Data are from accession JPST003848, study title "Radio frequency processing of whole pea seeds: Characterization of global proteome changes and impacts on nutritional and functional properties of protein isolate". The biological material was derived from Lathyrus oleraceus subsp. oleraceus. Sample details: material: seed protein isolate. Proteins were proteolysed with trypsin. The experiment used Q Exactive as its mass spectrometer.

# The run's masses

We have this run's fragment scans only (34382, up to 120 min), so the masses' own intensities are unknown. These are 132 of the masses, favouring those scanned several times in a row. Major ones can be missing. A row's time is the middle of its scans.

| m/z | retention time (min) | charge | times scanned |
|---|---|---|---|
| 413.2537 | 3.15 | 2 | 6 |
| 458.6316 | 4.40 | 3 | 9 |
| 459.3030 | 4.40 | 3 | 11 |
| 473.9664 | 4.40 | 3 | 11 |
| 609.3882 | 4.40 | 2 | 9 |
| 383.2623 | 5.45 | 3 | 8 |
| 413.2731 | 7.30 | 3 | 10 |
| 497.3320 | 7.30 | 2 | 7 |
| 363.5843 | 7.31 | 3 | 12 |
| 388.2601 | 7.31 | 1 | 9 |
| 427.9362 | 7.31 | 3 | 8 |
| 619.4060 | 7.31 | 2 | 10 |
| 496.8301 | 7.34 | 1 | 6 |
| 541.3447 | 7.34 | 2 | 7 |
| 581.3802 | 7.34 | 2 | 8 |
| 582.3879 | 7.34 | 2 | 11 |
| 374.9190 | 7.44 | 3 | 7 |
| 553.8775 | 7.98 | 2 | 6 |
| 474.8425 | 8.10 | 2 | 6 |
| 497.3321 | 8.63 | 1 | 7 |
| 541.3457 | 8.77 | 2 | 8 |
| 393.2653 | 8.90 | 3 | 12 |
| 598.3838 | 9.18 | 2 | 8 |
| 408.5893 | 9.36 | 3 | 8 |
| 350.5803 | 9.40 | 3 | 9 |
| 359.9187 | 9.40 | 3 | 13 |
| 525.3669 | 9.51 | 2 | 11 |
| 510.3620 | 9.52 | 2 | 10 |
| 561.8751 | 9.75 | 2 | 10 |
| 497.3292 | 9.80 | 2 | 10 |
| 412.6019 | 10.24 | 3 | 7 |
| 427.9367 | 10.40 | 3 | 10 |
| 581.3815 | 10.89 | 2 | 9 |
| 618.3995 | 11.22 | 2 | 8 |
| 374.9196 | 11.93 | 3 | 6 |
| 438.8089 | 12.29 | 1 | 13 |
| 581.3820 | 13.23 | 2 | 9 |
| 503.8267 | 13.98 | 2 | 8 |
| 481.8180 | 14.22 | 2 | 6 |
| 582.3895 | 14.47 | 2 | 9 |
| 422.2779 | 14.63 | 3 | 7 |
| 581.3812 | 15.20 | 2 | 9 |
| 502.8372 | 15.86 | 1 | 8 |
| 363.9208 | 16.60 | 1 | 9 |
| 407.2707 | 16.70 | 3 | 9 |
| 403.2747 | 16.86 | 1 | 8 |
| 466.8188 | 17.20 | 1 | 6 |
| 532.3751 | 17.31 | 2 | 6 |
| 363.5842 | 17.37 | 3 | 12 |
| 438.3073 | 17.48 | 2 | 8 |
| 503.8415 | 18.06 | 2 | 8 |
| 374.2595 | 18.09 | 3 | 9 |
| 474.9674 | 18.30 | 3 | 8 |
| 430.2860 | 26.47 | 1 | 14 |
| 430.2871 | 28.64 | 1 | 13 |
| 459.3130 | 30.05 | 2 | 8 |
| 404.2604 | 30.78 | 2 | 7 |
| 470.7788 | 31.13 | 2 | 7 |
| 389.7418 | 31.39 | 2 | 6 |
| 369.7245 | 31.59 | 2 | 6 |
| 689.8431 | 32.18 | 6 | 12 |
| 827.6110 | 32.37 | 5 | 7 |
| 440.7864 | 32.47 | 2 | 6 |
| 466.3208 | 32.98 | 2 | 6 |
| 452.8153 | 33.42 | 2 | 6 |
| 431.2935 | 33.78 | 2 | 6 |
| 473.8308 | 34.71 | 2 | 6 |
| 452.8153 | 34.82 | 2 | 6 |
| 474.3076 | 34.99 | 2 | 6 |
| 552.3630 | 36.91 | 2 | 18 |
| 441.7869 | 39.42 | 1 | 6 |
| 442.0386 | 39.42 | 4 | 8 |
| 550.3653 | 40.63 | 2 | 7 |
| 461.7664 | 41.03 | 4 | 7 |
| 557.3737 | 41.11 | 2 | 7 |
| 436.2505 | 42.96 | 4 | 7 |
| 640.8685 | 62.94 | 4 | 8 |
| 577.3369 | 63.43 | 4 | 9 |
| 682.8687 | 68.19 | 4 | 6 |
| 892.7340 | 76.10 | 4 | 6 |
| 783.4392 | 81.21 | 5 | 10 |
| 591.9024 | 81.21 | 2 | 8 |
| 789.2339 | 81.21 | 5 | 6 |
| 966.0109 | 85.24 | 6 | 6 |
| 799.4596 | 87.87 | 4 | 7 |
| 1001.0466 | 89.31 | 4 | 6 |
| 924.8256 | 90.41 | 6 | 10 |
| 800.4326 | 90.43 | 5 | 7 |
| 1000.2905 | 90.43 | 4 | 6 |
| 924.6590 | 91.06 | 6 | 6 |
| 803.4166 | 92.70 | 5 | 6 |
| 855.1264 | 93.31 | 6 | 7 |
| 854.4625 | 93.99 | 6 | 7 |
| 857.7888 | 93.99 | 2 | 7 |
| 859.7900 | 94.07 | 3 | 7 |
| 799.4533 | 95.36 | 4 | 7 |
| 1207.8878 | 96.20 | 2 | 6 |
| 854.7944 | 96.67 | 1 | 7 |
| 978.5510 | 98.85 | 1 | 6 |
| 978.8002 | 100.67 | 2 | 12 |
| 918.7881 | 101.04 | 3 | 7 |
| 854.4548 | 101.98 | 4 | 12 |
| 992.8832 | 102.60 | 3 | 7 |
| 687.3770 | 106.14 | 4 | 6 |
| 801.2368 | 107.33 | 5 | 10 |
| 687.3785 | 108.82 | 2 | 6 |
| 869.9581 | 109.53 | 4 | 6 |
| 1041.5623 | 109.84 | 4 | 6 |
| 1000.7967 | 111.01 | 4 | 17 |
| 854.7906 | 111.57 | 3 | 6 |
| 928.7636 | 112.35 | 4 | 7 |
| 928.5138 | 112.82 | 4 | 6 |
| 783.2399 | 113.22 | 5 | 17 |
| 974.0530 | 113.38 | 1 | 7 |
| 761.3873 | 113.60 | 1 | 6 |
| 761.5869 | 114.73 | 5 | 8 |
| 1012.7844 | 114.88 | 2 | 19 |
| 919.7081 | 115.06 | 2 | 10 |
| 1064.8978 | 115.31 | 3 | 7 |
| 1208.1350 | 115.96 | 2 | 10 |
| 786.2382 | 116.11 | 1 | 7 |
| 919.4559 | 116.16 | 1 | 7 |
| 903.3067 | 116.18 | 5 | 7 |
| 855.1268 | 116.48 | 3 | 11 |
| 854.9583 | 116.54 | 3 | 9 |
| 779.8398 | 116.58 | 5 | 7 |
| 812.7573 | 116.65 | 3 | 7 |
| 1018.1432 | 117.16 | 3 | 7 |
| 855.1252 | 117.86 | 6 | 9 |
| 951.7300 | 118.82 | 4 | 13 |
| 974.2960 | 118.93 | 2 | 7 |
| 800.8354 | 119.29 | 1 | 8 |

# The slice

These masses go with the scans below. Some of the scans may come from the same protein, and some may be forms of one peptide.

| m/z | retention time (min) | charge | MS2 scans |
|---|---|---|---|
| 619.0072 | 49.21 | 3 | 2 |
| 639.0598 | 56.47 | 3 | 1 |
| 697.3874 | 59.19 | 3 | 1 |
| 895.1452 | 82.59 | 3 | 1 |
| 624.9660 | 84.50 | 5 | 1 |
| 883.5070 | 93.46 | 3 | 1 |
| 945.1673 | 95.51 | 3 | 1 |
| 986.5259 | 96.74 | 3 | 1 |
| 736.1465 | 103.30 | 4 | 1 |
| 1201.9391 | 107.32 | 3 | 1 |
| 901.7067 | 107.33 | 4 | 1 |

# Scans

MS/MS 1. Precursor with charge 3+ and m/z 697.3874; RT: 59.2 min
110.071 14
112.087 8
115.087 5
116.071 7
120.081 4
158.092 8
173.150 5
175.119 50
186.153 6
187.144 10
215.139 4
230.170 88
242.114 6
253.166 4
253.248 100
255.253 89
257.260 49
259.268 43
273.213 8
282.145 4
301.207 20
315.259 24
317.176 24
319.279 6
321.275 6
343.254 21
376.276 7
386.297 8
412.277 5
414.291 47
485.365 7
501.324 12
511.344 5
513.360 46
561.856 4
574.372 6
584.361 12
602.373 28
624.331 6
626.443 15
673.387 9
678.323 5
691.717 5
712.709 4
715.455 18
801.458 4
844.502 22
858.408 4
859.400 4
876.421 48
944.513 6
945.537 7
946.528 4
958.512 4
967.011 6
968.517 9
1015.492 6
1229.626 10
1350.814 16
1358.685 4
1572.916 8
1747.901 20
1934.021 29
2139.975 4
Call: [TMT6plex]-IASTLETLRPTTSWER
Conf.: secure
Protein: Sec23/sec24 transport family protein (KIW84_074406, A0A9D4ZYJ1)
Matched peaks: 112.09 R-NH3 immonium; 158.09 y1-NH3; 175.12 y1; 230.17 intact tag; 315.26 a1; 343.25 b1; 386.30 a2; 414.29 b2; 501.32 b3; 574.37 a4; 584.36 b4-H2O; 602.37 b4; 678.32 y5; 691.72 precursor-NH3^3; 715.46 b5; 844.50 b6; 858.41 y7-H2O; 859.40 y7-NH3; 876.42 y7; 945.54 b7; 958.51 b15^2; 1015.49 y8-NH3; 1229.63 y10-NH3; 1747.90 y15

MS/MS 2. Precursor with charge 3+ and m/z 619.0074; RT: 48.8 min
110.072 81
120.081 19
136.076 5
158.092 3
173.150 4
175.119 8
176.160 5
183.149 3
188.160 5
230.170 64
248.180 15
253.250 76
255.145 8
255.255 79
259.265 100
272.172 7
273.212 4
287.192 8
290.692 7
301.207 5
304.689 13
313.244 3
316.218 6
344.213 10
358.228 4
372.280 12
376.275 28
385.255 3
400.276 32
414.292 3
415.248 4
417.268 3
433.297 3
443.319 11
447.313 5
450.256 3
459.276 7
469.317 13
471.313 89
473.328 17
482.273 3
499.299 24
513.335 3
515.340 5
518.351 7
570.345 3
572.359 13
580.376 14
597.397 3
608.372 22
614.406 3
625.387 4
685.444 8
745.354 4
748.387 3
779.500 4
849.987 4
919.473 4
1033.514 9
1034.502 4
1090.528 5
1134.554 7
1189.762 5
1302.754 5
Call: [TMT6plex]-GIAHITGGGFTDNIPR
Conf.: secure
Protein: phosphoribosylformylglycinamidine cyclo-ligase (KIW84_071247, A0A9D4VI99)
Matched peaks: 110.07 H immonium; 120.08 F immonium; 158.09 y1-NH3; 175.12 y1; 230.17 intact tag; 255.15 y2-NH3; 272.17 y2; 287.19 b1; 304.69 b4^2; 372.28 a2; 385.26 y3; 400.28 b2; 443.32 a3; 471.31 b3; 482.27 y4-NH3; 499.30 y4; 580.38 a4; 608.37 b4; 1033.51 y10; 1134.55 y11

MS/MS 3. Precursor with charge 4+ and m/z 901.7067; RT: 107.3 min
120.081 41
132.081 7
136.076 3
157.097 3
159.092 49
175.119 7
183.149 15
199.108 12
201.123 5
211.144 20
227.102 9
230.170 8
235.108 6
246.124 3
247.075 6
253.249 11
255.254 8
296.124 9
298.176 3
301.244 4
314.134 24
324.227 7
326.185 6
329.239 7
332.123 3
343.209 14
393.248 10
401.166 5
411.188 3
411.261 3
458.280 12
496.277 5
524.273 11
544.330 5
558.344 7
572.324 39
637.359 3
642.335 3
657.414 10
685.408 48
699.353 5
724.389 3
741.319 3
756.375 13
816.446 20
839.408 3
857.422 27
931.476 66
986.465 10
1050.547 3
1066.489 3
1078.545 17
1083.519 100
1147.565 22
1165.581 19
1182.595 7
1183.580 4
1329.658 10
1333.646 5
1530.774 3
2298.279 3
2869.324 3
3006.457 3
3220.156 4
Call: [TMT6plex]-VENIMDFSWSPTDPIISLFVPETGGGNQPAR
Conf.: secure
Protein: Eukaryotic translation initiation factor 3 subunit B (KIW84_051174, A0A9D4WLU4)
Matched peaks: 120.08 F immonium; 159.09 W immonium; 175.12 y1; 183.15 int. PI-CO; 199.11 int. PT; 201.12 int. IS; 211.14 int. PI; 227.10 int. PE; 230.17 intact tag; 235.11 int. FS; 247.08 int. MD; 296.12 int. PTD-H2O; 301.24 a1; 314.13 int. PTD; 324.23 int. PII; 326.19 y3-NH3; 329.24 b1; 343.21 y3; 401.17 int. SPTD; 411.19 int. PTDP; 411.26 int. PIIS; 458.28 b2; 524.27 int. PTDPI; 544.33 a3; 572.32 b3; 637.36 int. PTDPII; 642.34 y6; 657.41 a4; 685.41 b4; 699.35 y7; 756.38 y8; 816.45 b5; 839.41 y9-H2O; 857.42 y9; 931.48 b6; 986.47 y10; 1050.55 a7; 1066.49 y11-NH3; 1078.55 b7; 1083.52 y11; 1147.57 b8-H2O; 1165.58 b8; 1182.60 y12; 1329.66 y13; 1333.65 b9-H2O

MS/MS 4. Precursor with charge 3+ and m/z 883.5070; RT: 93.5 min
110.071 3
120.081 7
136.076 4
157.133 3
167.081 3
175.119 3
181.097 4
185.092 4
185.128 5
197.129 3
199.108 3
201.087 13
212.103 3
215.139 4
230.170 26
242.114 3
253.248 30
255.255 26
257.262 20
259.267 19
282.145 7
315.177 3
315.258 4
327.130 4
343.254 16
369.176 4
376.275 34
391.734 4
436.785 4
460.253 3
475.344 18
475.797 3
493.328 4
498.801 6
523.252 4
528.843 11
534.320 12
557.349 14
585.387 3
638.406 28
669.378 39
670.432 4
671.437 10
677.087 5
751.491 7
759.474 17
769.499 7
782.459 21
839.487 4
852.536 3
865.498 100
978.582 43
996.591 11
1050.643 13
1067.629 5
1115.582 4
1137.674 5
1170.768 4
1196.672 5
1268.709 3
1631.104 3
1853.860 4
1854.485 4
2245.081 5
Call: [TMT6plex]-LPGGDITIAEALMSPTTIYVK[TMT6plex]
Conf.: secure
Protein: phosphoribosylformylglycinamidine cyclo-ligase (KIW84_071247, A0A9D4VI99)
Matched peaks: 136.08 Y immonium; 157.13 int. IA-CO; 167.08 int. SP-H2O; 181.10 int. PT-H2O; 185.09 int. SP; 185.13 int. IA; 197.13 int. IT-H2O; 199.11 int. PT; 201.09 int. AE; 212.10 int. PGG; 215.14 int. IT; 230.17 intact tag; 315.26 a1; 327.13 int. PGGD; 343.25 b1; 376.28 y1; 475.34 y2; 638.41 y3; 669.38 b5; 751.49 y4; 782.46 b6; 852.54 y5; 865.50 b7-H2O; 978.58 b8-H2O; 996.59 b8; 1050.64 y7; 1067.63 b9; 1137.67 y8; 1196.67 b10; 1268.71 y9

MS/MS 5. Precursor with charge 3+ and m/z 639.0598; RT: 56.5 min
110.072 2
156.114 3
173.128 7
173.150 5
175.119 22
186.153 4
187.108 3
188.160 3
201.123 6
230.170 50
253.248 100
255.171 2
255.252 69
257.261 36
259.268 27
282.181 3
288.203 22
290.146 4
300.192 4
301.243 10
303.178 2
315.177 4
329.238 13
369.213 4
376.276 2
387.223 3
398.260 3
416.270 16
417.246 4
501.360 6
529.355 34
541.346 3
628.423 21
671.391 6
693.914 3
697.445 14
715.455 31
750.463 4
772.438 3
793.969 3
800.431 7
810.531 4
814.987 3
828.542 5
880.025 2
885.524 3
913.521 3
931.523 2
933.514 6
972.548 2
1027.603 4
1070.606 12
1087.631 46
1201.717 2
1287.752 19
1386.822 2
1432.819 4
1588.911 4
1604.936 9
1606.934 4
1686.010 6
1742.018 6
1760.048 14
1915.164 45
Call: [TMT6plex]-VSLVSIPSK[TMT6plex]EELR
Conf.: secure
Protein: Eukaryotic translation initiation factor 3 subunit B (KIW84_051174, A0A9D4WLU4)
Matched peaks: 175.12 y1; 230.17 intact tag; 282.18 int. SLV-H2O; 288.20 y2; 300.19 int. SLV; 301.24 a1; 329.24 b1; 387.22 int. SLVS; 398.26 b2-H2O; 416.27 b2; 417.25 y3; 501.36 a3; 529.36 b3; 628.42 b4; 671.39 int. PSK[TMT6plex]E; 693.91 y10^2; 697.45 b5-H2O; 715.46 b5; 793.97 y12^2; 800.43 int. PSK[TMT6plex]EE; 810.53 b6-H2O; 828.54 b6; 913.52 int. PSK[TMT6plex]EEL; 1070.61 y7-NH3; 1087.63 y7; 1287.75 y9; 1386.82 y10; 1915.16 precursor

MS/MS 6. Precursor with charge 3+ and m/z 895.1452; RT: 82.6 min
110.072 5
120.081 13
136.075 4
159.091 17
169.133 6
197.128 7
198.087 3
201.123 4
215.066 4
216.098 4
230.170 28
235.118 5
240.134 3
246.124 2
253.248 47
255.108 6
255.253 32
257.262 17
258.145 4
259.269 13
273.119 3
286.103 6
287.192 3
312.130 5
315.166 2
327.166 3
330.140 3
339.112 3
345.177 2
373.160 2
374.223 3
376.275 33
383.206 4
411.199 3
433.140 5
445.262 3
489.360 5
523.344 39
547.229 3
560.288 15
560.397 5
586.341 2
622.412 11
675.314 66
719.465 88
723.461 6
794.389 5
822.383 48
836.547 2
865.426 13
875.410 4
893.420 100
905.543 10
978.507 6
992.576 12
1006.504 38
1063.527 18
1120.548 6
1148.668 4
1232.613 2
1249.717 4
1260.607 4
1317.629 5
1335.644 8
Call: [TMT6plex]-GSADDFAIGGTGGVTGVSWPVFK[TMT6plex]
Conf.: secure
Protein: Eukaryotic translation initiation factor 3 subunit B (KIW84_051174, A0A9D4WLU4)
Matched peaks: 120.08 F immonium; 159.09 W immonium; 169.13 int. PV-CO; 197.13 int. PV; 198.09 int. GGT-H2O; 201.12 int. VT; 216.10 int. GGT; 230.17 intact tag; 240.13 int. GVT-H2O; 258.15 int. GVT; 273.12 int. GGTG; 287.19 b1; 315.17 int. TGGV; 345.18 int. TGVS; 374.22 b2; 376.28 y1; 383.21 int. WPV; 445.26 b3; 523.34 y2; 560.29 b4; 622.41 y3; 675.31 b5; 719.47 y4; 794.39 a6; 822.38 b6; 865.43 a7; 875.41 b7-H2O; 893.42 b7; 905.54 y5; 978.51 a8; 992.58 y6; 1006.50 b8; 1063.53 b9; 1120.55 b10; 1148.67 y8; 1249.72 y9; 1260.61 b12-H2O; 1317.63 b13-H2O; 1335.64 b13

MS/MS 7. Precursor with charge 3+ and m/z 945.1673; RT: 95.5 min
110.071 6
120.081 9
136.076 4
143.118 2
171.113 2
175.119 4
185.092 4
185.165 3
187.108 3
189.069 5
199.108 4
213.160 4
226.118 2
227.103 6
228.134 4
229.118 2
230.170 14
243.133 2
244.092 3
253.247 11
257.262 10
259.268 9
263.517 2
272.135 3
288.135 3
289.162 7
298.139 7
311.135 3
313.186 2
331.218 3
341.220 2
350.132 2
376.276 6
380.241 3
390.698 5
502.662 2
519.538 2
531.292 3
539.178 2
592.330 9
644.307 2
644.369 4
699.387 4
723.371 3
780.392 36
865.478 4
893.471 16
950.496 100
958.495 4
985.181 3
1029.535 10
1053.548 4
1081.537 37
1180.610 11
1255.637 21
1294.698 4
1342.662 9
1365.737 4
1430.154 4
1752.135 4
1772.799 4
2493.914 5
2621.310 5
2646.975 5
Call: [TMT6plex]-TFNMGIGMVLVVSPEAANEILENR
Conf.: secure
Protein: phosphoribosylformylglycinamidine cyclo-ligase (KIW84_071247, A0A9D4VI99)
Matched peaks: 120.08 F immonium; 143.12 int. GI-CO; 171.11 int. GI; 175.12 y1; 185.09 int. SP; 185.17 int. VL-CO; 187.11 int. VS; 189.07 int. MG; 199.11 int. PE-CO; 213.16 int. VL; 227.10 int. PE; 228.13 int. GIG; 230.17 intact tag; 243.13 int. EI; 244.09 int. NE; 272.14 y2-NH3; 289.16 y2; 298.14 int. PEA; 331.22 b1; 531.29 y4; 592.33 b3; 644.37 y5; 723.37 b4; 780.39 b5; 865.48 a6; 893.47 b6; 950.50 b7; 958.50 y8; 1029.54 y9; 1053.55 a8; 1081.54 b8; 1180.61 b9; 1255.64 y11; 1342.66 y12

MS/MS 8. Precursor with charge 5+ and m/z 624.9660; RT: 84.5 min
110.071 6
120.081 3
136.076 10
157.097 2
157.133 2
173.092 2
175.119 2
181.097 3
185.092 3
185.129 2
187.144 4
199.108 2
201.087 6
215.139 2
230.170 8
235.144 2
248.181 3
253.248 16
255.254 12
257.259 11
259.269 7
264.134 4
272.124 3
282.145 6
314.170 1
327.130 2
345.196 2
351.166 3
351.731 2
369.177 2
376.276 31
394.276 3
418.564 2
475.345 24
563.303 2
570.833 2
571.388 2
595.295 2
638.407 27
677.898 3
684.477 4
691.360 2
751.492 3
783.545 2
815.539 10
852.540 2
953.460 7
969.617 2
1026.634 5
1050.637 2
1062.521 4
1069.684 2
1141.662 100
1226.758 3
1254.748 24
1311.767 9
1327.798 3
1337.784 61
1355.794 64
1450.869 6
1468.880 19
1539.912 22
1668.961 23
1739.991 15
Compared with scan 4, this peptide measures about 472.29 Da heavier. Shared peaks include that scan's y1, y2, y3, y4, y5 and y7. Moved by the same mass: that scan's b1 to 815.54 (b3 here), b5 to 1141.66 (b7 here), b6 to 1254.75 (b8 here), b8 to 1468.88 (b10 here), b9 to 1539.91 (b11 here).
Call: [TMT6plex]-DK[TMT6plex]LPGGDITIAEALMSPTTIYVK[TMT6plex]
Conf.: secure
Protein: phosphoribosylformylglycinamidine cyclo-ligase (KIW84_071247, A0A9D4VI99)
Matched peaks: 136.08 Y immonium; 157.10 int. SP-CO; 157.13 int. IA-CO; 173.09 int. AE-CO; 181.10 int. PT-H2O; 185.09 int. SP; 185.13 int. IA; 187.14 int. IT-CO; 199.11 int. PT; 201.09 int. AE; 215.14 int. IT; 230.17 intact tag; 272.12 int. AEA; 314.17 int. IAE; 327.13 int. PGGD; 345.20 b1; 351.73 b2^2; 376.28 y1; 475.35 y2; 638.41 y3; 751.49 y4; 815.54 b3; 852.54 y5; 969.62 b5; 1026.63 b6; 1050.64 y7; 1141.66 b7; 1226.76 a8; 1254.75 b8; 1327.80 a9; 1337.78 b9-H2O; 1355.79 b9; 1450.87 b10-H2O; 1468.88 b10; 1539.91 b11; 1668.96 b12; 1739.99 b13

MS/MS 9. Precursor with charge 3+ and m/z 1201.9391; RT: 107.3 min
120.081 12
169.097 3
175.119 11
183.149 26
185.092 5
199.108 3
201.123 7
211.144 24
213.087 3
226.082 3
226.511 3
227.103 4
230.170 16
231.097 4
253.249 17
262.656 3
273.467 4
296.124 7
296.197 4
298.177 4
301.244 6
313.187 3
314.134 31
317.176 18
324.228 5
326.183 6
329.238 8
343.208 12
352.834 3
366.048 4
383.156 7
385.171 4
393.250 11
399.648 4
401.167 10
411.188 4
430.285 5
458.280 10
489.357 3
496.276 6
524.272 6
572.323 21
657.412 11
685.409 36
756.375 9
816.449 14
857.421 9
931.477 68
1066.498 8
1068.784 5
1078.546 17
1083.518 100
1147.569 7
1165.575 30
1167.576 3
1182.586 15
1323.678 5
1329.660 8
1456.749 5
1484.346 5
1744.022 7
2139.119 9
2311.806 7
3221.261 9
The same neutral mass as scan 3, in a different charge state and at about the same time. Shared peaks include scan 3's b8, y1, y3, y8, y9, y11, y12 and y13.
Call: [TMT6plex]-VENIMDFSWSPTDPIISLFVPETGGGNQPAR
Conf.: secure
Protein: Eukaryotic translation initiation factor 3 subunit B (KIW84_051174, A0A9D4WLU4)
Matched peaks: 120.08 F immonium; 169.10 int. PA; 175.12 y1; 183.15 int. PI-CO; 185.09 int. SP; 199.11 int. PT; 201.12 int. IS; 211.14 int. PI; 213.09 int. DP; 227.10 int. PE; 230.17 intact tag; 231.10 int. ET; 296.12 int. PTD-H2O; 301.24 a1; 314.13 int. PTD; 324.23 int. PII; 326.18 y3-NH3; 329.24 b1; 343.21 y3; 385.17 int. PETG; 401.17 int. SPTD; 411.19 int. PTDP; 430.29 a2; 458.28 b2; 524.27 int. PTDPI; 572.32 b3; 657.41 a4; 685.41 b4; 756.38 y8; 816.45 b5; 857.42 y9; 931.48 b6; 1066.50 y11-NH3; 1078.55 b7; 1083.52 y11; 1147.57 b8-H2O; 1165.58 b8; 1182.59 y12; 1329.66 y13

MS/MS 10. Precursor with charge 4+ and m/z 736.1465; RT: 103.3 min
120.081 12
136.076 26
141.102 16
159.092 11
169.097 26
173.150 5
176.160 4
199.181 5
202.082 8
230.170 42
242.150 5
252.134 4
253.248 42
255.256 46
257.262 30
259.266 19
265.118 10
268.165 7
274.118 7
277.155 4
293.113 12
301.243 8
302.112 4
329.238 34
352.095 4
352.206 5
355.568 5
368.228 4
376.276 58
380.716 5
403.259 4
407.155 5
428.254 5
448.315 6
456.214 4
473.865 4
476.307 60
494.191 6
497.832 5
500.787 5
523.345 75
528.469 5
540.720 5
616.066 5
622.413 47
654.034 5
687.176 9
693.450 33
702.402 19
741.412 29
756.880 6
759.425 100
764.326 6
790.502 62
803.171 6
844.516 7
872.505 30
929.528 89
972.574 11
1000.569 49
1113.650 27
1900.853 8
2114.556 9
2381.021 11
Call: [TMT6plex]-VFPEGLGALIYENSWDMPAVFK[TMT6plex]
Conf.: secure
Protein: phosphoribosylformylglycinamidine cyclo-ligase (KIW84_071247, A0A9D4VI99)
Matched peaks: 120.08 F immonium; 136.08 Y immonium; 141.10 int. PA-CO; 159.09 W immonium; 169.10 int. PA; 202.08 int. NS; 230.17 intact tag; 242.15 int. LGA; 265.12 int. YE-CO; 268.17 int. PAV; 274.12 int. SW; 277.16 int. IY; 293.11 int. YE; 301.24 a1; 302.11 int. WD; 329.24 b1; 376.28 y1; 407.16 int. YEN; 448.32 a2; 476.31 b2; 494.19 int. YENS; 523.35 y2; 622.41 y3; 693.45 y4; 702.40 b4; 741.41 b5-H2O; 759.43 b5; 790.50 y5; 844.52 a6; 872.51 b6; 929.53 b7; 972.57 a8; 1000.57 b8; 1113.65 b9

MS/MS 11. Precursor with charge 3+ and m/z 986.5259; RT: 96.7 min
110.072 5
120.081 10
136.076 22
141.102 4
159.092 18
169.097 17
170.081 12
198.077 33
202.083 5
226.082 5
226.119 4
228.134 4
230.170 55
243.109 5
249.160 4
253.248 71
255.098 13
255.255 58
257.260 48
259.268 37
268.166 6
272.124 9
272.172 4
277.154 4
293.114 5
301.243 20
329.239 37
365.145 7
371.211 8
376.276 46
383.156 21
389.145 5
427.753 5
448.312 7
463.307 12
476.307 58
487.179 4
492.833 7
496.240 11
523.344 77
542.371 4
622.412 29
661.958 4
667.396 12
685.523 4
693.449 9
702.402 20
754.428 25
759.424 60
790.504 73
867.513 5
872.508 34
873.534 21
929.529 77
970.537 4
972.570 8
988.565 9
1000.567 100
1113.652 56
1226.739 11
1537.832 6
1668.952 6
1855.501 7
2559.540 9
Compared with scan 10, this peptide measures about 16.00 Da heavier. Recurring here: scan 10's b7, b8, b9, y1, y2, y3, y4 and y5.
Call: [TMT6plex]-VFPEGLGALIYENSWDM[Oxidation]PAVFK[TMT6plex]
Conf.: secure
Protein: phosphoribosylformylglycinamidine cyclo-ligase (KIW84_071247, A0A9D4VI99)
Matched peaks: 120.08 F immonium; 136.08 Y immonium; 141.10 int. PA-CO; 159.09 W immonium; 169.10 int. PA; 202.08 int. NS; 228.13 int. GLG; 230.17 intact tag; 249.16 int. IY-CO; 268.17 int. PAV; 277.15 int. IY; 293.11 int. YE; 301.24 a1; 329.24 b1; 376.28 y1; 389.15 int. SWD; 448.31 a2; 476.31 b2; 523.34 y2; 622.41 y3; 693.45 y4; 702.40 b4; 759.42 b5; 790.50 y5; 872.51 b6; 873.53 y6-CH4SO; 929.53 b7; 972.57 a8; 988.57 y7-CH4SO; 1000.57 b8; 1113.65 b9; 1226.74 b10

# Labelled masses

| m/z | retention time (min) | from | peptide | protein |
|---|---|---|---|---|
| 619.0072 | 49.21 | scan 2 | [TMT6plex]-GIAHITGGGFTDNIPR | phosphoribosylformylglycinamidine cyclo-ligase (A0A9D4VI99) |
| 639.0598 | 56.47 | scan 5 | [TMT6plex]-VSLVSIPSK[TMT6plex]EELR | Eukaryotic translation initiation factor 3 subunit B (A0A9D4WLU4) |
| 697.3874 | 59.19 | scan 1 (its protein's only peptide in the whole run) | [TMT6plex]-IASTLETLRPTTSWER | Sec23/sec24 transport family protein (A0A9D4ZYJ1) (rests on one peptide) |
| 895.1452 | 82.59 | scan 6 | [TMT6plex]-GSADDFAIGGTGGVTGVSWPVFK[TMT6plex] | Eukaryotic translation initiation factor 3 subunit B (A0A9D4WLU4) |
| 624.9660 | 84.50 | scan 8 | [TMT6plex]-DK[TMT6plex]LPGGDITIAEALMSPTTIYVK[TMT6plex] | phosphoribosylformylglycinamidine cyclo-ligase (A0A9D4VI99) |
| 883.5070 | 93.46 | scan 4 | [TMT6plex]-LPGGDITIAEALMSPTTIYVK[TMT6plex] | phosphoribosylformylglycinamidine cyclo-ligase (A0A9D4VI99) |
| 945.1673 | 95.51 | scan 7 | [TMT6plex]-TFNMGIGMVLVVSPEAANEILENR | phosphoribosylformylglycinamidine cyclo-ligase (A0A9D4VI99) |
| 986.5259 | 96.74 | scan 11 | [TMT6plex]-VFPEGLGALIYENSWDM[Oxidation]PAVFK[TMT6plex] | phosphoribosylformylglycinamidine cyclo-ligase (A0A9D4VI99) |
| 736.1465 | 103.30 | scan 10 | [TMT6plex]-VFPEGLGALIYENSWDMPAVFK[TMT6plex] | phosphoribosylformylglycinamidine cyclo-ligase (A0A9D4VI99) |
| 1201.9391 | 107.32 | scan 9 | [TMT6plex]-VENIMDFSWSPTDPIISLFVPETGGGNQPAR | Eukaryotic translation initiation factor 3 subunit B (A0A9D4WLU4) |
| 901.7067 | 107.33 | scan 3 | [TMT6plex]-VENIMDFSWSPTDPIISLFVPETGGGNQPAR | Eukaryotic translation initiation factor 3 subunit B (A0A9D4WLU4) |

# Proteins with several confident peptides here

- Scans 2, 4, 7, 8, 10 and 11: 5 peptides of phosphoribosylformylglycinamidine cyclo-ligase (KIW84_071247, A0A9D4VI99). These scans cover residues 260-282, 295-332 and 348-371 of its 392 residues.
- Scans 3, 5, 6 and 9: 3 peptides of Eukaryotic translation initiation factor 3 subunit B (KIW84_051174, A0A9D4WLU4). These scans cover residues 303-325 and 361-404 of its 719 residues.